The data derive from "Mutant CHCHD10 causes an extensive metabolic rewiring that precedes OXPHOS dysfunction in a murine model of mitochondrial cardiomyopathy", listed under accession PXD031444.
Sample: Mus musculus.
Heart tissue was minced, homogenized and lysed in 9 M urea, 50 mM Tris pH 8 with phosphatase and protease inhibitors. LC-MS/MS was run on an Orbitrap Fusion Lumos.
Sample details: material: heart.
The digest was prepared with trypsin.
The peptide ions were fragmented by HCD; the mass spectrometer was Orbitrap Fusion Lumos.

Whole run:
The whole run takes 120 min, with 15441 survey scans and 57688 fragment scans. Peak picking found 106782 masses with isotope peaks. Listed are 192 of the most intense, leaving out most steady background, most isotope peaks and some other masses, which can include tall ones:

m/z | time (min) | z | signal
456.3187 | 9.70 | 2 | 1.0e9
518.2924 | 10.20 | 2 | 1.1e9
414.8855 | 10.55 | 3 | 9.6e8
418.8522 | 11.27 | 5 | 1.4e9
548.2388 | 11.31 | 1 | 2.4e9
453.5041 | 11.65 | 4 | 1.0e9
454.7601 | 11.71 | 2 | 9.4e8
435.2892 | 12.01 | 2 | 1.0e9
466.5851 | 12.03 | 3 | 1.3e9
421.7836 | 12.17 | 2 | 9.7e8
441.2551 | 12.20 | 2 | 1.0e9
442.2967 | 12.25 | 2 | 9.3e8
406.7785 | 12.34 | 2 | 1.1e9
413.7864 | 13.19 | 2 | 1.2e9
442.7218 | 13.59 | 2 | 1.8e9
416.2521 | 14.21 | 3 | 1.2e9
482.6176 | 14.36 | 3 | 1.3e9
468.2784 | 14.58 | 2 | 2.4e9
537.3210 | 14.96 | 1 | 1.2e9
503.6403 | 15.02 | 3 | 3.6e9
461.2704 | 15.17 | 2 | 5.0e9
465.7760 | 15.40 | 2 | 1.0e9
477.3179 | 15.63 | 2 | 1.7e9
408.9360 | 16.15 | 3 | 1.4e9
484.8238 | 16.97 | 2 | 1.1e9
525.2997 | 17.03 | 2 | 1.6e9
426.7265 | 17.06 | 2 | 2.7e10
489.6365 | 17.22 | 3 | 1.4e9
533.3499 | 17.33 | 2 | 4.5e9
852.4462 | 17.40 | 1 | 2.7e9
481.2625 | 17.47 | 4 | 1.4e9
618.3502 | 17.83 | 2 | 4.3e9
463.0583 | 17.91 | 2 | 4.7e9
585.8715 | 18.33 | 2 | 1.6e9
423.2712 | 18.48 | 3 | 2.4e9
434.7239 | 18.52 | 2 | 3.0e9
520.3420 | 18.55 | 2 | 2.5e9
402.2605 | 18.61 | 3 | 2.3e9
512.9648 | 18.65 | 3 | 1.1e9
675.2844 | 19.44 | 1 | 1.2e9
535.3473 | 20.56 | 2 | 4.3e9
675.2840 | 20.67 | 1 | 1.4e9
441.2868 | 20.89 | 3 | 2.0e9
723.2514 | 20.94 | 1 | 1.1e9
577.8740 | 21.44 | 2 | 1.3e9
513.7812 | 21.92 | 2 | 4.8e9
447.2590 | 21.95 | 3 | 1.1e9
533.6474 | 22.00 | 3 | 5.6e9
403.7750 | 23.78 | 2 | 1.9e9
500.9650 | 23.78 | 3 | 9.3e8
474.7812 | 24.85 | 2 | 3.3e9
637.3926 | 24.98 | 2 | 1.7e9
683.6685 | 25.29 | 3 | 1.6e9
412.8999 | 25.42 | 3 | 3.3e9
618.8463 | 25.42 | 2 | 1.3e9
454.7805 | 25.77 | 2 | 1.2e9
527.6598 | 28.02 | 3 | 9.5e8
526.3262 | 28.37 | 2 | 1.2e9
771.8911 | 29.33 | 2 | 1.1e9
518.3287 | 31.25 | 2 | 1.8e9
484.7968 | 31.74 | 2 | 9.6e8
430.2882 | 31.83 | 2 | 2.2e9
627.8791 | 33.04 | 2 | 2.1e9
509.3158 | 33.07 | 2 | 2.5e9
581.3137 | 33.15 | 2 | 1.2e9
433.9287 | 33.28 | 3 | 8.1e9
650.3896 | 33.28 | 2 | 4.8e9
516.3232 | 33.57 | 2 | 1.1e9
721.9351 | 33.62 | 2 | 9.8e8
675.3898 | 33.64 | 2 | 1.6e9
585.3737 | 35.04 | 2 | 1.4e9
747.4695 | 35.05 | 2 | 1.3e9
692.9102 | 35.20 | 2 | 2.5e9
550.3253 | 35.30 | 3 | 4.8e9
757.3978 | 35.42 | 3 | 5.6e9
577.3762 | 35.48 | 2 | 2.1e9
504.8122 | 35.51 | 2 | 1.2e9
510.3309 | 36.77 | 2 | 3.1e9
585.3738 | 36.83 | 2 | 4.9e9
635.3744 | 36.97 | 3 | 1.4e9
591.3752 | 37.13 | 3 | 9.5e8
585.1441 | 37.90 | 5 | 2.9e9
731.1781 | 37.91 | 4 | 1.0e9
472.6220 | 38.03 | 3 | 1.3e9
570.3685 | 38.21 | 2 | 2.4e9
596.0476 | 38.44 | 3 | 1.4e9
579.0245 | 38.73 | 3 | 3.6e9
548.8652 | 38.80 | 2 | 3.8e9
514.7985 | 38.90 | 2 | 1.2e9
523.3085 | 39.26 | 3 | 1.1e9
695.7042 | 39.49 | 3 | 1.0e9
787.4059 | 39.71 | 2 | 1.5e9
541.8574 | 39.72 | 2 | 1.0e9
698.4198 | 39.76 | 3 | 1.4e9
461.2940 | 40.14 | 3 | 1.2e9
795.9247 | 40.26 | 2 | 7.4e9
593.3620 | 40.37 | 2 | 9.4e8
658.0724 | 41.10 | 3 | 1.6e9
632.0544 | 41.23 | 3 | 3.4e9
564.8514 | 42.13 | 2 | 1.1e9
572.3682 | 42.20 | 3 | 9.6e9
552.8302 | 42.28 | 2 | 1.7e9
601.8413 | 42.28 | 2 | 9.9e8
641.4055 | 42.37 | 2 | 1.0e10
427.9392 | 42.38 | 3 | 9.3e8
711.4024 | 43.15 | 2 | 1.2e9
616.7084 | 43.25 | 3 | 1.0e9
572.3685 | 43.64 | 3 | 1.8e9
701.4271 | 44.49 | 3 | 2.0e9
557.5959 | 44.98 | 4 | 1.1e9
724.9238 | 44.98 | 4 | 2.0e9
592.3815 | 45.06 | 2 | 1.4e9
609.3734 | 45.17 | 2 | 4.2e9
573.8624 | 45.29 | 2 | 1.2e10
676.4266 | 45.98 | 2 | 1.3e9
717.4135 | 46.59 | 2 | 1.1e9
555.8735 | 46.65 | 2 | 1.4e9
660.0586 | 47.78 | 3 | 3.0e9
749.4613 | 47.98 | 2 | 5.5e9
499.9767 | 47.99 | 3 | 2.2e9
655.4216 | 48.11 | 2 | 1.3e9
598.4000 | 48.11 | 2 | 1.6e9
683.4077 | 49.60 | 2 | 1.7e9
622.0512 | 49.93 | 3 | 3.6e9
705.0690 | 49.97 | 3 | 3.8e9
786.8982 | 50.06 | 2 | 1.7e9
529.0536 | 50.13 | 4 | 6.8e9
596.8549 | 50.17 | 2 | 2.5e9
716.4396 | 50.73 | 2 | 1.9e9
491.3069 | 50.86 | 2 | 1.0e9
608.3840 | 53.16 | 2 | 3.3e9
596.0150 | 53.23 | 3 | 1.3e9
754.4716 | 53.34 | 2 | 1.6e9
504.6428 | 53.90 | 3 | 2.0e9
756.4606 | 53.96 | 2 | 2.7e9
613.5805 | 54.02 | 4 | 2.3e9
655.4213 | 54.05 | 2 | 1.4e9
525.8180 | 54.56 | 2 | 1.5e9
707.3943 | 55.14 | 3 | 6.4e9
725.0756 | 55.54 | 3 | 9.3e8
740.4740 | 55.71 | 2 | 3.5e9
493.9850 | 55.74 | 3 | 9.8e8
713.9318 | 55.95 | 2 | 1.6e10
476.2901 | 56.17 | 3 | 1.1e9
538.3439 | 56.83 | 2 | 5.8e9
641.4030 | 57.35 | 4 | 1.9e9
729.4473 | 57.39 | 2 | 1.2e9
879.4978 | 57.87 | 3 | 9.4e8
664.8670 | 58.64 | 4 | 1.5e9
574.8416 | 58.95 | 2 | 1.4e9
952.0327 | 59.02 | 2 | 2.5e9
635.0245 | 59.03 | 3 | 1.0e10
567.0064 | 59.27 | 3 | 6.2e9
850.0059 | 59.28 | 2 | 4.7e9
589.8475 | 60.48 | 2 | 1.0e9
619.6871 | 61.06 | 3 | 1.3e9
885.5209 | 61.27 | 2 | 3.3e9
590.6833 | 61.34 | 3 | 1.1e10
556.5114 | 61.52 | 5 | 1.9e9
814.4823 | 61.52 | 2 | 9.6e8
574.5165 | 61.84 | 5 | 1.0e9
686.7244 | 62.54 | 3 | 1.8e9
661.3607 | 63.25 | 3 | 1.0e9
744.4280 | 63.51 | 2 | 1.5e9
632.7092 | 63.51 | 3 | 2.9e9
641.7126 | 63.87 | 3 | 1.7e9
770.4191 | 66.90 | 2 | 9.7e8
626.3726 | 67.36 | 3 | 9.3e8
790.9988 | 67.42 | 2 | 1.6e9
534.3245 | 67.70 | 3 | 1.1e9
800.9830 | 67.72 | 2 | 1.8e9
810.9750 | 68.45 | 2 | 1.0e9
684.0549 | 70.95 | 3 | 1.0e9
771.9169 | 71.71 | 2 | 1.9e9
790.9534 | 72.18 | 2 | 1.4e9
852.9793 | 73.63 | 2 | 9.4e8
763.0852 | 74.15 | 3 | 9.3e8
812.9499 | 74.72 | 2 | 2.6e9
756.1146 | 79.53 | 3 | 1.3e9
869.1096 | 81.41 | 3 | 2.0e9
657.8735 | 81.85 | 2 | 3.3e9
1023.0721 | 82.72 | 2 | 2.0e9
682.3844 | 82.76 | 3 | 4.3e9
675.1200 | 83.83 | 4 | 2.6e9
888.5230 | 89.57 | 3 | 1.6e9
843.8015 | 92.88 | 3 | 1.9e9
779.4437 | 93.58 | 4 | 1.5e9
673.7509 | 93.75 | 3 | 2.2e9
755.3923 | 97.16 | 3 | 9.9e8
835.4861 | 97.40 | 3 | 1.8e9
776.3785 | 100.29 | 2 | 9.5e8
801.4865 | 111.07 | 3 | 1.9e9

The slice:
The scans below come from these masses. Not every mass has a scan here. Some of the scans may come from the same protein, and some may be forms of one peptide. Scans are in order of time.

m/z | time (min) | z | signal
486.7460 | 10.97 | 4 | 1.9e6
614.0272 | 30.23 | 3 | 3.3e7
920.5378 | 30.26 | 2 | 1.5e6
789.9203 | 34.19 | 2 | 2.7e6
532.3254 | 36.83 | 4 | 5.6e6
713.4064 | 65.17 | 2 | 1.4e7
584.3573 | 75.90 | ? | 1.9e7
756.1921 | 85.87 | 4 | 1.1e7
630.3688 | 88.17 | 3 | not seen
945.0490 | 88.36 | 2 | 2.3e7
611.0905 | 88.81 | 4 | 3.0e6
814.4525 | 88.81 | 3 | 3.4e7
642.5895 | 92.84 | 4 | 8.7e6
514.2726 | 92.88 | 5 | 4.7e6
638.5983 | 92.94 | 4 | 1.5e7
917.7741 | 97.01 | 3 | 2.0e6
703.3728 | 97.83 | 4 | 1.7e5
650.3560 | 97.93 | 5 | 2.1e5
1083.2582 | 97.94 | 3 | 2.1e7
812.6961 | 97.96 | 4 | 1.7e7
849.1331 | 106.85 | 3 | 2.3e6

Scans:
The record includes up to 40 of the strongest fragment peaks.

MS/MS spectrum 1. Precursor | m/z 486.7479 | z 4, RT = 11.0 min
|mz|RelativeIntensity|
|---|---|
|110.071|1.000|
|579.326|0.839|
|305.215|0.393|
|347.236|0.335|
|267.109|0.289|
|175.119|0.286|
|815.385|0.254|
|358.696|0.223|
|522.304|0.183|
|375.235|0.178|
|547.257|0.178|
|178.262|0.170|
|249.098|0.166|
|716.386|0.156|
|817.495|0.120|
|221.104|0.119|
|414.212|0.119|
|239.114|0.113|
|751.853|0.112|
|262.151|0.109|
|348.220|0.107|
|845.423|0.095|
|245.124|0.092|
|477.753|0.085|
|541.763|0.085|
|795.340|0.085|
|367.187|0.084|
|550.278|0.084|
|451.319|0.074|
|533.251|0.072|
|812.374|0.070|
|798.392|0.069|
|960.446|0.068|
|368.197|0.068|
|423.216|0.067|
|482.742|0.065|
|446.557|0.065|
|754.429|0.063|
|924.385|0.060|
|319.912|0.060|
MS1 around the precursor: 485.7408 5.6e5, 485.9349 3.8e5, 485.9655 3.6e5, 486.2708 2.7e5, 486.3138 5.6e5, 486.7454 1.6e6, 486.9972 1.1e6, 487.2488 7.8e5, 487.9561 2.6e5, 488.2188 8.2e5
Labelled peaks: 175.119 -> y(1) | 262.151 -> y(2) | 375.235 -> y(3) | 522.304 -> y(4) | 579.326 -> y(5) | 716.386 -> y(6) | 358.696 -> y(6)++ | 845.423 -> y(7) | 423.216 -> y(7)++ | 960.446 -> y(8) | 751.853 -> y(12)++ | 550.278 -> b(6)++ | 367.187 -> b(6)+++ | 245.124 -> y(2)-NH3 | 414.212 -> y(7)-H2O++ | 541.763 -> b(6)-NH3++ | 239.114 -> int(EH-CO) | 249.098 -> int(EH-H2O) | 267.109 -> int(EH) | 110.071 -> immonium H | 305.215 -> tag ion
Best candidate: (+304.21)-HEERQDEHGFISR [99%]
Protein: Alpha-crystallin B chain (Cryab, P23927)

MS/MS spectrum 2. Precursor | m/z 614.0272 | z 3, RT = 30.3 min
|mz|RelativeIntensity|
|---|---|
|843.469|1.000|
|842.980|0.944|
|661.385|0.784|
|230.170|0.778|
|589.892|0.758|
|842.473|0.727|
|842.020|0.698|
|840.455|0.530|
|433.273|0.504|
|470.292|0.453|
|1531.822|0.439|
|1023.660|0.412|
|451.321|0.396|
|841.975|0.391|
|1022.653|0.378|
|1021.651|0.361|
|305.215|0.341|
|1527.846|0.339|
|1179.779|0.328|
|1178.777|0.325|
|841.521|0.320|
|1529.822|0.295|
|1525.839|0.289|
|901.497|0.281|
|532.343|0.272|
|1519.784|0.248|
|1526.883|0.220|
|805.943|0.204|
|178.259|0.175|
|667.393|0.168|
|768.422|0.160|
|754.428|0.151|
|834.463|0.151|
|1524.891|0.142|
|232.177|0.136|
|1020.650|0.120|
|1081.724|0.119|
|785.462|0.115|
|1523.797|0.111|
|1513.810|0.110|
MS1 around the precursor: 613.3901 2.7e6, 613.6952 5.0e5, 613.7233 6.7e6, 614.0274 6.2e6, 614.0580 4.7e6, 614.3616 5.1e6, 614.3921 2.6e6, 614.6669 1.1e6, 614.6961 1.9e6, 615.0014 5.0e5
Labelled peaks: 451.321 -> y(1) | 667.393 -> y(3) | 754.428 -> y(4) | 901.497 -> y(5) | 470.292 -> b(3)++ | 305.215 -> tag ion
Best candidate: (+304.21)-SK(+304.21)DFSSEK(+304.21) [90%]
Protein: Monocarboxylate transporter 1 (Slc16a1, P53986)

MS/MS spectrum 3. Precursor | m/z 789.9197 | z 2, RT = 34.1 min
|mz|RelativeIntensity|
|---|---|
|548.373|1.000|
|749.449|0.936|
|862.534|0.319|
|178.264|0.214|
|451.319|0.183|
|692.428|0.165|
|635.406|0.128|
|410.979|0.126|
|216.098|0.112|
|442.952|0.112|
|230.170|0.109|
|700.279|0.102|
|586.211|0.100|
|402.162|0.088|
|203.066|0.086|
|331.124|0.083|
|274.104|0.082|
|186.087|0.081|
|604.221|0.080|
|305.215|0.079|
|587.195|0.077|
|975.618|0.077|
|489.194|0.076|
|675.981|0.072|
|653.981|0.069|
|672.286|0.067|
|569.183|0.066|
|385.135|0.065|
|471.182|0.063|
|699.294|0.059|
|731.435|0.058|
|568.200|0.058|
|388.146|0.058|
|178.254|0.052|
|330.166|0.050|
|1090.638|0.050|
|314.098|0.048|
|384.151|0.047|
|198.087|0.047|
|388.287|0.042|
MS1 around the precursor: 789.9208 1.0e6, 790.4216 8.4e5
Labelled peaks: 451.319 -> y(1) | 548.373 -> y(2) | 635.406 -> y(3) | 692.428 -> y(4) | 749.449 -> y(5) | 862.534 -> y(6) | 975.618 -> y(7) | 1090.638 -> y(8) | 203.066 -> b(2) | 274.104 -> b(3) | 388.146 -> b(4) | 489.194 -> b(5) | 604.221 -> b(6) | 731.435 -> y(5)-H2O | 471.182 -> b(5)-H2O | 586.211 -> b(6)-H2O | 587.195 -> b(6)-NH3 | 699.294 -> b(7)-H2O | 700.279 -> b(7)-NH3 | 186.087 -> int(AN) | 198.087 -> int(NT-H2O) | 216.098 -> int(NT) | 330.166 -> int(TDL) | 331.124 -> int(NTD) | 402.162 -> int(DANT) | 305.215 -> tag ion
Best candidate: SDANTDLIGGSPK(+304.21) [99%]
Protein: Monocarboxylate transporter 1 (Slc16a1, P53986)

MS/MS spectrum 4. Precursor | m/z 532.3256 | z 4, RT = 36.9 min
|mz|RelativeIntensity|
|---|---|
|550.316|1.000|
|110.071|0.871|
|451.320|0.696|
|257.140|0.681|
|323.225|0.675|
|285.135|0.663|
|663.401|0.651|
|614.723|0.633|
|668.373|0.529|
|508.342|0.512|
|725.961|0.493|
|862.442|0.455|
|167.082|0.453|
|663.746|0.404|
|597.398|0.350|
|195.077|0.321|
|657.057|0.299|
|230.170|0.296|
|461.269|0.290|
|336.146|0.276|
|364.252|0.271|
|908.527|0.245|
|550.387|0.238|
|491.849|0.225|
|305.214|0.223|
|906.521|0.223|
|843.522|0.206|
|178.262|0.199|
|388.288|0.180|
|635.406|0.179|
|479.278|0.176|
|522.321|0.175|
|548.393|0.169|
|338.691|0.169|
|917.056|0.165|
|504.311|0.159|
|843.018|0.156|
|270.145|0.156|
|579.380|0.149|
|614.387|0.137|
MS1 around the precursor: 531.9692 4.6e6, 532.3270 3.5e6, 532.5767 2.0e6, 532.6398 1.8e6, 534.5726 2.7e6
Labelled peaks: 451.320 -> y(1) | 550.387 -> y(2) | 491.849 -> y(3)++ | 548.393 -> y(4)++ | 725.961 -> y(7)++ | 843.018 -> y(9)++ | 338.691 -> b(3)++ | 110.071 -> immonium H | 305.214 -> tag ion | 843.522 -> y(9)++ iso1
Best candidate: (+304.21)-HFSPEELK(+304.21)VK(+304.21) [99%]
Protein: Alpha-crystallin B chain (Cryab, P23927)

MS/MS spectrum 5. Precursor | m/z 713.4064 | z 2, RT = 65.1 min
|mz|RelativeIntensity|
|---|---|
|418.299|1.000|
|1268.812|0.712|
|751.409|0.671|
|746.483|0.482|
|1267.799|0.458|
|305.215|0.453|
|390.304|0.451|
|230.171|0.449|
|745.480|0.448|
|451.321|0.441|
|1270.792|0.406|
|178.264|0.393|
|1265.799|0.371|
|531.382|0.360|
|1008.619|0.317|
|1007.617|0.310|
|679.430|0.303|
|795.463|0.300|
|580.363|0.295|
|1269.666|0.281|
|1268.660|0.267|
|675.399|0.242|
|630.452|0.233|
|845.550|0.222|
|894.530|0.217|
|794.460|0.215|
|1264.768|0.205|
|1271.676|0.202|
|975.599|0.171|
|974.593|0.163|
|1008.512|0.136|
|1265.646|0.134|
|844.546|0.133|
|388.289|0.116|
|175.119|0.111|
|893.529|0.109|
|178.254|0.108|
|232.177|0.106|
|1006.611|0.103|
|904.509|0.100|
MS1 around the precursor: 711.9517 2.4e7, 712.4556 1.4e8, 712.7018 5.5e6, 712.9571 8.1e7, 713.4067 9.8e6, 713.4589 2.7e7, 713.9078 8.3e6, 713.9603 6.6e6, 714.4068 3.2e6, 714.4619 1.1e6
Labelled peaks: 175.119 -> y(1) | 751.409 -> y(7) | 1008.512 -> y(10) | 418.299 -> b(1) | 675.399 -> b(4) | 904.509 -> b(7) | 390.304 -> a(1) | 305.215 -> tag ion
Best candidate: (+304.21)-LAADAGTFLSR [90%]
Protein: Endophilin-B1 (Sh3glb1, Q9JK48)
Likely also present: (+304.21)-ILVDVEK(+304.21), 2+, precursor 712.46. Ions: 451.321 -> y(1) | 531.382 -> b(2) | 580.363 -> y(2) | 630.452 -> b(3) | 679.430 -> y(3) | 745.480 -> b(4) | 794.460 -> y(4) | 844.546 -> b(5) | 893.529 -> y(5) | 1006.611 -> y(6)

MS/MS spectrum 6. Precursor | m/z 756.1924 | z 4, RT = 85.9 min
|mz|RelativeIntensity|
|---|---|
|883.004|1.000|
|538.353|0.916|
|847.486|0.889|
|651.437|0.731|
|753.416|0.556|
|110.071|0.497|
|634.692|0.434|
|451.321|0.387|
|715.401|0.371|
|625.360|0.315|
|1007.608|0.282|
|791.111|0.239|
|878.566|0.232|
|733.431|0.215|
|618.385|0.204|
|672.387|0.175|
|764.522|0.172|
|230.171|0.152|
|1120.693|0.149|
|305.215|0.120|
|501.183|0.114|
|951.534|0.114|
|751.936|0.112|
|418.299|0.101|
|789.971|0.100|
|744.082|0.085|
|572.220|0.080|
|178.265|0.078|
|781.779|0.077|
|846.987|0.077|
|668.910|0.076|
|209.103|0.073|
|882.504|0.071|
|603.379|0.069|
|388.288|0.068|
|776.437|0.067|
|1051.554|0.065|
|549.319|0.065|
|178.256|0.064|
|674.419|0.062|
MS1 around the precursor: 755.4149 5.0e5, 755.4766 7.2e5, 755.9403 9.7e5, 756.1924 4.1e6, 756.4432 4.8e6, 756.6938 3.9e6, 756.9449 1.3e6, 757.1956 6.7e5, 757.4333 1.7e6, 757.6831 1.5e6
Labelled peaks: 451.321 -> y(1) | 538.353 -> y(2) | 651.437 -> y(3) | 764.522 -> y(4) | 878.566 -> y(5) | 1007.608 -> y(6) | 1120.693 -> y(7) | 418.299 -> b(1) | 603.379 -> b(3) | 674.419 -> b(4) | 618.385 -> b(6)++ | 668.910 -> b(7)++ | 733.431 -> b(8)++ | 789.971 -> b(9)++ | 847.486 -> b(10)++ | 883.004 -> b(11)++ | 951.534 -> b(12)++ | 634.692 -> b(12)+++ | 672.387 -> b(13)+++ | 715.401 -> b(14)+++ | 753.416 -> b(15)+++ | 791.111 -> b(16)+++ | 751.936 -> precursor-NH3++++ | 209.103 -> int(AH) | 110.071 -> immonium H | 305.215 -> tag ion
Best candidate: (+304.21)-LGQAEK(+304.21)TELDAHLENLLSK(+304.21) [99%]
Protein: Endophilin-B1 (Sh3glb1, Q9JK48)

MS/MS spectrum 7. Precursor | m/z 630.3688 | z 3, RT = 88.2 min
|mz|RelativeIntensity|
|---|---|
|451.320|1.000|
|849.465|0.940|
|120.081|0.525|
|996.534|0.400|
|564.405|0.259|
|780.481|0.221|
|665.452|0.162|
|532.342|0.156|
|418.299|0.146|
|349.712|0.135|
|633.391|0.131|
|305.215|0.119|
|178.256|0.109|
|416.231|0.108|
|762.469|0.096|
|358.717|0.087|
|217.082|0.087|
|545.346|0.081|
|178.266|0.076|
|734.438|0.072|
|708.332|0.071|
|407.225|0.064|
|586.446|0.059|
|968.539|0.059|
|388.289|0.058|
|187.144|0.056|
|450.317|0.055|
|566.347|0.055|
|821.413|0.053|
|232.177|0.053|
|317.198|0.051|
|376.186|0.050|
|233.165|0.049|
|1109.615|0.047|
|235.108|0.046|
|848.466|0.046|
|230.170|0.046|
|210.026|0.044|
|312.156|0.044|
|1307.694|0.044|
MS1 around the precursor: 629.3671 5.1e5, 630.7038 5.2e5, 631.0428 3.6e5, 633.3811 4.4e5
Labelled peaks: 451.320 -> y(1) | 564.405 -> y(2) | 665.452 -> y(3) | 780.481 -> y(4) | 418.299 -> b(1) | 532.342 -> b(2) | 633.391 -> b(3) | 734.438 -> b(4) | 849.465 -> b(5) | 996.534 -> b(6) | 1109.615 -> b(7) | 762.469 -> y(4)-H2O | 968.539 -> a(6) | 217.082 -> int(TD) | 376.186 -> int(DFL) | 120.081 -> immonium F | 305.215 -> tag ion
Best candidate: (+304.21)-LNTTDFLDTIK(+304.21) [99%]
Protein: Isocitrate dehydrogenase [NADP], mitochondrial (Idh2, P54071)

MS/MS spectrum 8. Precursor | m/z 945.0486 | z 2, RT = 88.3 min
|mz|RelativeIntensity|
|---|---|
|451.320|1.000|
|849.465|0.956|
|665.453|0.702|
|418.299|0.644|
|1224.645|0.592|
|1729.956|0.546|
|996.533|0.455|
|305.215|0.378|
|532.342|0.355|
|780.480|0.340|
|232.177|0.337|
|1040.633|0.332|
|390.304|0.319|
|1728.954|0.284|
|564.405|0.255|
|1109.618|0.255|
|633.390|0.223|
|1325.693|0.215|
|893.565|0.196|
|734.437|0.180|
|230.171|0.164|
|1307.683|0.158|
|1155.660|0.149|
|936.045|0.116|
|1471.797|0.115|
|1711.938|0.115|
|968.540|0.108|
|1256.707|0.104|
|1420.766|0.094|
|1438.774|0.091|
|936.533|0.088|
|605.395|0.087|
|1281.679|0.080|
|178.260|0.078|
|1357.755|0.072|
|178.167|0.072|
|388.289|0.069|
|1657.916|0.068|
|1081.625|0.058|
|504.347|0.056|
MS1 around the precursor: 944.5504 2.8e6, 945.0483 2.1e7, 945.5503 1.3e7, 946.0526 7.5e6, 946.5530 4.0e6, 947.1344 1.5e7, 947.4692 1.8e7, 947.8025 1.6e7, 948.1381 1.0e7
The same neutral mass as scan 7, in a different charge state and at about the same time. The peaks in common include scan 7's b(4), b(5), b(6), b(7), y(1), y(2), y(3) and y(4).
Labelled peaks: 451.320 -> y(1) | 564.405 -> y(2) | 665.453 -> y(3) | 780.480 -> y(4) | 893.565 -> y(5) | 1040.633 -> y(6) | 1155.660 -> y(7) | 1256.707 -> y(8) | 1357.755 -> y(9) | 1471.797 -> y(10) | 418.299 -> b(1) | 532.342 -> b(2) | 633.390 -> b(3) | 734.437 -> b(4) | 849.465 -> b(5) | 996.533 -> b(6) | 1109.618 -> b(7) | 1224.645 -> b(8) | 1325.693 -> b(9) | 1438.774 -> b(10) | 1307.683 -> b(9)-H2O | 1420.766 -> b(10)-H2O | 390.304 -> a(1) | 504.347 -> a(2) | 605.395 -> a(3) | 968.540 -> a(6) | 1081.625 -> a(7) | 936.045 -> precursor-H2O++ | 936.533 -> precursor-NH3++ | 305.215 -> tag ion
Best candidate: (+304.21)-LNTTDFLDTIK(+304.21) [99%]
Protein: Isocitrate dehydrogenase [NADP], mitochondrial (Idh2, P54071)

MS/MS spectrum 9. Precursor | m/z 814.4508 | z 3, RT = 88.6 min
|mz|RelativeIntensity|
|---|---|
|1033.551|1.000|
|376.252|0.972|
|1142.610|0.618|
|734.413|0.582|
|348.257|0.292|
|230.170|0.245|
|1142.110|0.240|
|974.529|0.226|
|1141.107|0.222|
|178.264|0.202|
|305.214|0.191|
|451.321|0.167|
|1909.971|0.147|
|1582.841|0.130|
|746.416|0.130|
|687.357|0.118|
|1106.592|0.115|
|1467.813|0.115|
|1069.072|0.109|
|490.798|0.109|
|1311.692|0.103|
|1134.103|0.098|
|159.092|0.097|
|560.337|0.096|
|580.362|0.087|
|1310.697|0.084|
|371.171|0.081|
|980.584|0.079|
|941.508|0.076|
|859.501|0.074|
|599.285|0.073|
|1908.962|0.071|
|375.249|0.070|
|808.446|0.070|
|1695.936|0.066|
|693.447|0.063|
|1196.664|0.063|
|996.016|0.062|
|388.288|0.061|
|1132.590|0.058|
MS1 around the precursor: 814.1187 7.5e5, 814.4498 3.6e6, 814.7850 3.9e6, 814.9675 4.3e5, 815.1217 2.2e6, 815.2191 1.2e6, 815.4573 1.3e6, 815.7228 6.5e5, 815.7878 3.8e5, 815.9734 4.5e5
Labelled peaks: 451.321 -> y(1) | 580.362 -> y(2) | 693.447 -> y(3) | 980.584 -> y(5) | 490.798 -> y(5)++ | 1196.664 -> y(7) | 1467.813 -> y(10) | 734.413 -> y(10)++ | 1582.841 -> y(11) | 1695.936 -> y(12) | 941.508 -> y(13)++ | 1033.551 -> y(15)++ | 376.252 -> b(1) | 560.337 -> b(3) | 746.416 -> b(4) | 859.501 -> b(5) | 974.529 -> b(6) | 1132.590 -> b(8) | 996.016 -> b(15)++ | 348.257 -> a(1) | 808.446 -> precursor-H2O+++ | 371.171 -> int(PSW) | 599.285 -> int(PSWID) | 159.092 -> immonium W | 305.214 -> tag ion
Best candidate: (+304.21)-APSWIDTGLSEMRLEK(+304.21) [99%]
Protein: Alpha-crystallin B chain (Cryab, P23927)

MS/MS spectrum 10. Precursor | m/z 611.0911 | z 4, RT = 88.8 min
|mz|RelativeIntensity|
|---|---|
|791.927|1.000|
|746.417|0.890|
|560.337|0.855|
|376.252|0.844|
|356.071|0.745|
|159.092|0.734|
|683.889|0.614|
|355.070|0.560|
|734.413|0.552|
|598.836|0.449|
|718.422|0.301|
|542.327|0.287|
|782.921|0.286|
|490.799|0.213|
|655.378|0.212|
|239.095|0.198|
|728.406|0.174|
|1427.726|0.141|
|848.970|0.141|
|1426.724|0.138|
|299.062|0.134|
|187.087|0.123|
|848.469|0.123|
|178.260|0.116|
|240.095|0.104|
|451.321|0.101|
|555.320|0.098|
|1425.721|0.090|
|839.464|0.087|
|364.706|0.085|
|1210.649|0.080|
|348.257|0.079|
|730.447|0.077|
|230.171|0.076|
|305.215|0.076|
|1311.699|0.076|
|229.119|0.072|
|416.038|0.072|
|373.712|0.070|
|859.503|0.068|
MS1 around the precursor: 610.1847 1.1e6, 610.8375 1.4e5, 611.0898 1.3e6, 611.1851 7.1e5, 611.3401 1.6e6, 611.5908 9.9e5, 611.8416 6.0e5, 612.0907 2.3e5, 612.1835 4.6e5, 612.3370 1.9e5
The same neutral mass as scan 9, in a different charge state and at about the same time. The peaks in common include scan 9's b(1), b(3), b(4), b(5), y(1), y(5)++ and y(10)++.
Labelled peaks: 451.321 -> y(1) | 490.799 -> y(5)++ | 555.320 -> y(6)++ | 598.836 -> y(7)++ | 655.378 -> y(8)++ | 683.889 -> y(9)++ | 734.413 -> y(10)++ | 791.927 -> y(11)++ | 848.469 -> y(12)++ | 376.252 -> b(1) | 560.337 -> b(3) | 746.417 -> b(4) | 859.503 -> b(5) | 782.921 -> y(11)-H2O++ | 839.464 -> y(12)-H2O++ | 542.327 -> b(3)-H2O | 728.406 -> b(4)-H2O | 348.257 -> a(1) | 718.422 -> a(4) | 229.119 -> int(ID) | 159.092 -> immonium W | 305.215 -> tag ion | 848.970 -> y(12)++ iso1
Best candidate: (+304.21)-APSWIDTGLSEMRLEK(+304.21) [99%]
Protein: Alpha-crystallin B chain (Cryab, P23927)

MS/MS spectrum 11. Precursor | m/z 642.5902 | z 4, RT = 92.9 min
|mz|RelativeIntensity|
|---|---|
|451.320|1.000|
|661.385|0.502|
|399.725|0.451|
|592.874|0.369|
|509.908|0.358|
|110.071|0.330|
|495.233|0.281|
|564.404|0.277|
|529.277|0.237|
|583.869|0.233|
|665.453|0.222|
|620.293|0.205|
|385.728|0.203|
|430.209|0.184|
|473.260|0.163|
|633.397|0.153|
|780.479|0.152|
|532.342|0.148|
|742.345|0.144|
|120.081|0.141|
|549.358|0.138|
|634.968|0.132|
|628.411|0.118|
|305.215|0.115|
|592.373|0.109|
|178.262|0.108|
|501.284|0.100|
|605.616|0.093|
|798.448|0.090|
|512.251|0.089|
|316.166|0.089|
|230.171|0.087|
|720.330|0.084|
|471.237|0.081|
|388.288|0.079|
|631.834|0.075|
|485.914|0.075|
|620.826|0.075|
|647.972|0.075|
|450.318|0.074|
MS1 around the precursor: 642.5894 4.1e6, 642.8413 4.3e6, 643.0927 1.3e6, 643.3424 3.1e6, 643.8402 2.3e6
Relative to scan 7, the neutral mass is about 678.25 Da heavier. Recurring here: that scan's b(2), y(1), y(2), y(3) and y(4).
Labelled peaks: 451.320 -> y(1) | 564.404 -> y(2) | 665.453 -> y(3) | 780.479 -> y(4) | 532.342 -> b(2) | 661.385 -> b(3) | 798.448 -> b(4) | 399.725 -> b(4)++ | 473.260 -> b(5)++ | 110.071 -> immonium H | 120.081 -> immonium F | 305.215 -> tag ion
Best candidate: (+304.21)-LNEHFLNTTDFLDTIK(+304.21) and a calcium ion in place of two protons (+37.947 Da), position not fixed by the fragments [90%]
Protein: Isocitrate dehydrogenase [NADP], mitochondrial (Idh2, P54071)

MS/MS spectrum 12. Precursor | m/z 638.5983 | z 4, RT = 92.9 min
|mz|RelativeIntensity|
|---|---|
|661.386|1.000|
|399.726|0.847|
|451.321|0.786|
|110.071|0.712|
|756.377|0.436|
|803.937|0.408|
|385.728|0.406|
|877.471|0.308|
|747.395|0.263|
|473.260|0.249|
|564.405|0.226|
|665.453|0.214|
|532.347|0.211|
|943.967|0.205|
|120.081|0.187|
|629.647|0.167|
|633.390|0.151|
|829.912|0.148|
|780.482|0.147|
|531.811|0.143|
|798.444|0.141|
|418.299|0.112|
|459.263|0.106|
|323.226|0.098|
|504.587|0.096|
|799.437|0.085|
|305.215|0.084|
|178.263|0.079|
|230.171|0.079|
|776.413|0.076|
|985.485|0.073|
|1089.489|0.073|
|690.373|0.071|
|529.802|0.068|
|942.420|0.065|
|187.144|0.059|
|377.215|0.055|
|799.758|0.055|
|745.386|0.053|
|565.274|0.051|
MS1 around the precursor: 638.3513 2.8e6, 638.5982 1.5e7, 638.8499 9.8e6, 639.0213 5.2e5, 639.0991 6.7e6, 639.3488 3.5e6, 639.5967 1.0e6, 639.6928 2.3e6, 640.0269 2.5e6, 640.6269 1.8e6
Against scan 11, this peptide measures about 15.97 Da lighter. The peaks in common include scan 11's b(3), b(4), b(4)++, b(5)++, y(1), y(2), y(3) and y(4).
Labelled peaks: 451.321 -> y(1) | 564.405 -> y(2) | 665.453 -> y(3) | 780.482 -> y(4) | 690.373 -> y(9)++ | 747.395 -> y(10)++ | 803.937 -> y(11)++ | 877.471 -> y(12)++ | 418.299 -> b(1) | 532.347 -> b(2) | 661.386 -> b(3) | 798.444 -> b(4) | 399.726 -> b(4)++ | 473.260 -> b(5)++ | 529.802 -> b(6)++ | 756.377 -> b(10)++ | 829.912 -> b(11)++ | 943.967 -> b(13)++ | 985.485 -> b(14)-H2O++ | 633.390 -> a(3) | 110.071 -> immonium H | 120.081 -> immonium F | 305.215 -> tag ion
Best candidate: (+304.21)-LNEHFLNTTDFLDTIK(+304.21) plus a sodium ion in place of a proton (+21.982 Da), site not determined [90%]
Protein: Isocitrate dehydrogenase [NADP], mitochondrial (Idh2, P54071)

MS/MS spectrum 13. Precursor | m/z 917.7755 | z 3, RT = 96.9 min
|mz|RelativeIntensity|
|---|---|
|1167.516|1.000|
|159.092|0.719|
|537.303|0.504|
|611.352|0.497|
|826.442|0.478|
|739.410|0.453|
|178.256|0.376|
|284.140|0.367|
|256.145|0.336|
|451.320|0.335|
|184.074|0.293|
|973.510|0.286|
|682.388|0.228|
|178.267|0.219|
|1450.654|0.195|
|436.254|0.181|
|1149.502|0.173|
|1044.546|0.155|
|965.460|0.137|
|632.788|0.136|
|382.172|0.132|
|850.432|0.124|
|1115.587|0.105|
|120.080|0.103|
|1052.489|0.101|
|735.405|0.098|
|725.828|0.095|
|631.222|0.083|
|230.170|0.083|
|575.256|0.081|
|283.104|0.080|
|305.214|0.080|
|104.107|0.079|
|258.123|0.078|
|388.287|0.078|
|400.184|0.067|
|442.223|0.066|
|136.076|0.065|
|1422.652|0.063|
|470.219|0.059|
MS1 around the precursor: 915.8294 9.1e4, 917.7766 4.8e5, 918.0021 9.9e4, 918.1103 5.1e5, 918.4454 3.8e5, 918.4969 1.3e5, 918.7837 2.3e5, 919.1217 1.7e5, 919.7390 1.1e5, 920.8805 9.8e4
Labelled peaks: 451.320 -> y(1) | 611.352 -> y(2) | 682.388 -> y(3) | 739.410 -> y(4) | 826.442 -> y(5) | 973.510 -> y(6) | 1044.546 -> y(7) | 1115.587 -> y(8) | 436.254 -> b(1) | 537.303 -> b(2) | 735.405 -> b(4) | 850.432 -> b(5) | 965.460 -> b(6) | 1052.489 -> b(7) | 1167.516 -> b(8) | 1450.654 -> b(10) | 1149.502 -> b(8)-H2O | 1422.652 -> a(10) | 256.145 -> int(PW-CO) | 258.123 -> int(WA) | 284.140 -> int(PW) | 470.219 -> int(PWW) | 631.222 -> int(PTDDSD) | 120.080 -> immonium F | 159.092 -> immonium W | 305.214 -> tag ion
Best candidate: (+304.21)-MTPTDDSDPWWAAFSGAC(+57.02)K(+304.21) [99%]
Protein: Aminoacylase-1 (Acy1, Q99JW2)

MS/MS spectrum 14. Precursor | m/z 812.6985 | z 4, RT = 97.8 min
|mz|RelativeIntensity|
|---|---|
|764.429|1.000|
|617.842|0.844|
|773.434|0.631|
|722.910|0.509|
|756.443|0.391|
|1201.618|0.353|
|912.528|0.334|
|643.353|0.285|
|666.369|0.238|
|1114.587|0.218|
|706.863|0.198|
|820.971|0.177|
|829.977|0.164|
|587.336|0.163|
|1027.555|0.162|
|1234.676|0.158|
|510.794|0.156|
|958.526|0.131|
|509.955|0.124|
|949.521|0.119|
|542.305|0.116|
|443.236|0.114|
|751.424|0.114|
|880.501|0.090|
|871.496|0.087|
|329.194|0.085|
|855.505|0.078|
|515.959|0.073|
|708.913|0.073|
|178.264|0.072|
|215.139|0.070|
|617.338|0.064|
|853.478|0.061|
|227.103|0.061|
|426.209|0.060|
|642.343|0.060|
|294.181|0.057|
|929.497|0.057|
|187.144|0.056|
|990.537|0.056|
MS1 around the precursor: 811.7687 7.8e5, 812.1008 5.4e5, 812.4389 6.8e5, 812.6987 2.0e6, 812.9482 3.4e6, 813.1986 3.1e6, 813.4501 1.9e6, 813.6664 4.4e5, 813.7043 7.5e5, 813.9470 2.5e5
Labelled peaks: 329.194 -> y(3) | 443.236 -> y(4) | 542.305 -> y(5) | 643.353 -> y(6) | 756.443 -> y(7) | 855.505 -> y(8) | 912.528 -> y(9) | 1027.555 -> y(10) | 1114.587 -> y(11) | 1201.618 -> y(12) | 510.794 -> b(6)++ | 1234.676 -> b(8) | 617.842 -> b(8)++ | 666.369 -> b(9)++ | 722.910 -> b(10)++ | 773.434 -> b(11)++ | 829.977 -> b(12)++ | 880.501 -> b(13)++ | 426.209 -> y(4)-NH3 | 764.429 -> b(11)-H2O++ | 820.971 -> b(12)-H2O++ | 871.496 -> b(13)-H2O++ | 958.526 -> b(15)-H2O++ | 187.144 -> int(LT-CO) | 215.139 -> int(LT)
Best candidate: (+304.21)-YRIPADVDPLTITSSLSSDGVLTVNGPR [90%]
Protein: Alpha-crystallin B chain (Cryab, P23927)

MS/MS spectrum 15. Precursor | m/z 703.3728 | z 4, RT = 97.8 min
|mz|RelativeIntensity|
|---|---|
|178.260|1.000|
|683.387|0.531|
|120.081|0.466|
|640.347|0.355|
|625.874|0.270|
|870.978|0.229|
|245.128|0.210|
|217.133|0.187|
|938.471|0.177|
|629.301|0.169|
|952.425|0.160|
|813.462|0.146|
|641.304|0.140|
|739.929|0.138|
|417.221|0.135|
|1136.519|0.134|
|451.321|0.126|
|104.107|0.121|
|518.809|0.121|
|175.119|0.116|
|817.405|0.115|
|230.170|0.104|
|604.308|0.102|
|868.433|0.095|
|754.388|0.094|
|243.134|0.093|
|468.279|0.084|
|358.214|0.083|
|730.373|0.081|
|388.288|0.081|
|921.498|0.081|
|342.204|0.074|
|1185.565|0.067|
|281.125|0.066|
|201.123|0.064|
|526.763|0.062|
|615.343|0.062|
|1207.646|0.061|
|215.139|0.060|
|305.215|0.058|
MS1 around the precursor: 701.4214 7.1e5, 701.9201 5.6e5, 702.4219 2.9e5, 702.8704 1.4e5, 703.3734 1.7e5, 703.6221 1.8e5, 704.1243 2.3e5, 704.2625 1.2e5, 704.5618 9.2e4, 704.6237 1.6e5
Labelled peaks: 175.119 -> y(1) | 604.308 -> y(5) | 518.809 -> y(6)++ | 625.874 -> y(8)++ | 683.387 -> y(9)++ | 739.929 -> y(10)++ | 813.462 -> y(11)++ | 870.978 -> y(12)++ | 921.498 -> y(13)++ | 641.304 -> b(5) | 754.388 -> b(6) | 868.433 -> b(7) | 1185.565 -> b(10) | 526.763 -> b(9)-H2O++ | 215.139 -> int(TI) | 120.081 -> immonium F | 305.215 -> tag ion
Best candidate: LNEHFLNTTDFLDTIK(+304.21)SNLDR [99%]
Protein: Isocitrate dehydrogenase [NADP], mitochondrial (Idh2, P54071)

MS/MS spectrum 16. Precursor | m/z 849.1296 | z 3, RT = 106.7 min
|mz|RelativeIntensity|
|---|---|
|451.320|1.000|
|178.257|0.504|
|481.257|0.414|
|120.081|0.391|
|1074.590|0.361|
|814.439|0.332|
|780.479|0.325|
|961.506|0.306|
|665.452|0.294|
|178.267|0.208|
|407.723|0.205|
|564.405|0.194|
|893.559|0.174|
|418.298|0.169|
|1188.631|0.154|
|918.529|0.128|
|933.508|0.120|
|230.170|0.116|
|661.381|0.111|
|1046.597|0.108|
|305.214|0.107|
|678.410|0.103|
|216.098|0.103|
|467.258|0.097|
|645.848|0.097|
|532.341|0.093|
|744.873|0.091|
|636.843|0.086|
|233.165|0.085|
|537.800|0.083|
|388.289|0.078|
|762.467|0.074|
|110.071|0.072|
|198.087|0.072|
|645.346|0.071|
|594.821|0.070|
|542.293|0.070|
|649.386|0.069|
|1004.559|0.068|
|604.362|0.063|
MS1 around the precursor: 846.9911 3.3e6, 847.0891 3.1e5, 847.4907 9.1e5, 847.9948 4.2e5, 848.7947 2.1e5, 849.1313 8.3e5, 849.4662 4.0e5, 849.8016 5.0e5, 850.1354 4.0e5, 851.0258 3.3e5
Compared with scan 12, this peptide measures about 6.00 Da lighter. The peaks in common include that scan's b(1), b(2), b(3), y(1), y(2), y(3) and y(4).
Labelled peaks: 451.320 -> y(1) | 564.405 -> y(2) | 665.452 -> y(3) | 780.479 -> y(4) | 893.559 -> y(5) | 418.298 -> b(1) | 532.341 -> b(2) | 661.381 -> b(3) | 814.439 -> b(4) | 407.723 -> b(4)++ | 961.506 -> b(5) | 481.257 -> b(5)++ | 1074.590 -> b(6) | 537.800 -> b(6)++ | 1188.631 -> b(7) | 594.821 -> b(7)++ | 645.346 -> b(8)++ | 762.467 -> y(4)-H2O | 744.873 -> b(10)-NH3++ | 933.508 -> a(5) | 1046.597 -> a(6) | 198.087 -> int(NT-H2O) | 216.098 -> int(NT) | 110.071 -> immonium H | 120.081 -> immonium F | 305.214 -> tag ion | 645.848 -> b(8)++ iso1
Best candidate: (+304.21)-LNEH(+15.99)FLNTTDFLDTIK(+304.21) [90%]
Protein: Isocitrate dehydrogenase [NADP], mitochondrial (Idh2, P54071)

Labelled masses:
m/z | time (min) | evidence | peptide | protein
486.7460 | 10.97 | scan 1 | (+304.21)-HEERQDEHGFISR | Cryab
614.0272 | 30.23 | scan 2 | (+304.21)-SK(+304.21)DFSSEK(+304.21) | Slc16a1
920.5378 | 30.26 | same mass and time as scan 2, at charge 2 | (+304.21)-SK(+304.21)DFSSEK(+304.21) | Slc16a1
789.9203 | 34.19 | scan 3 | SDANTDLIGGSPK(+304.21) | Slc16a1
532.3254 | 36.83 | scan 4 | (+304.21)-HFSPEELK(+304.21)VK(+304.21) | Cryab
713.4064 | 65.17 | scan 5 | (+304.21)-LAADAGTFLSR | Sh3glb1
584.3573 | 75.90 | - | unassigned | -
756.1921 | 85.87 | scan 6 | (+304.21)-LGQAEK(+304.21)TELDAHLENLLSK(+304.21) | Sh3glb1
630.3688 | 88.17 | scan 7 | (+304.21)-LNTTDFLDTIK(+304.21) | Idh2
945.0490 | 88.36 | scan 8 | (+304.21)-LNTTDFLDTIK(+304.21) | Idh2
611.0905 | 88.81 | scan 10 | (+304.21)-APSWIDTGLSEMRLEK(+304.21) | Cryab
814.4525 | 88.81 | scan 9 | (+304.21)-APSWIDTGLSEMRLEK(+304.21) | Cryab
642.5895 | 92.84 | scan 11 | (+304.21)-LNEHFLNTTDFLDTIK(+304.21) with a calcium ion in place of two protons (+37.947 Da) (unlocalised) | Idh2
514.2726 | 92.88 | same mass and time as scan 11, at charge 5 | (+304.21)-LNEHFLNTTDFLDTIK(+304.21) and a calcium ion in place of two protons (+37.947 Da), position not fixed by the fragments | Idh2
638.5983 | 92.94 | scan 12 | (+304.21)-LNEHFLNTTDFLDTIK(+304.21) + a sodium ion in place of a proton (+21.982 Da) (site open) | Idh2
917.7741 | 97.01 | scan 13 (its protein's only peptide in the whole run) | (+304.21)-MTPTDDSDPWWAAFSGAC(+57.02)K(+304.21) | Acy1 (rests on one peptide)
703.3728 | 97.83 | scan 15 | LNEHFLNTTDFLDTIK(+304.21)SNLDR | Idh2
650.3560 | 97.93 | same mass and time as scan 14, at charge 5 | (+304.21)-YRIPADVDPLTITSSLSSDGVLTVNGPR | Cryab
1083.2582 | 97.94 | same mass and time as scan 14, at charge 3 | (+304.21)-YRIPADVDPLTITSSLSSDGVLTVNGPR | Cryab
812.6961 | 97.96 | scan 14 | (+304.21)-YRIPADVDPLTITSSLSSDGVLTVNGPR | Cryab
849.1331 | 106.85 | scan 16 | (+304.21)-LNEH(+15.99)FLNTTDFLDTIK(+304.21) | Idh2

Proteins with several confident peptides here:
- Scans 1, 4, 9, 10 and 14: 4 peptides of Alpha-crystallin B chain (Cryab, P23927). These scans cover residues 57-72, 83-92, 104-116 and 122-149 of its 175 residues.
- Scans 2 and 3: 2 peptides of Monocarboxylate transporter 1 (Slc16a1, P53986). These scans cover residues 220-232 and 283-290 of its 493 residues.
- Scans 5 and 6: 2 peptides of Endophilin-B1 (Sh3glb1, Q9JK48). These scans cover residues 11-21 and 30-48 of its 365 residues.
- Scans 7, 8, 11, 12, 15 and 16: 3 peptides of Isocitrate dehydrogenase [NADP], mitochondrial (Idh2, P54071). These scans cover residues 427-447 of its 452 residues.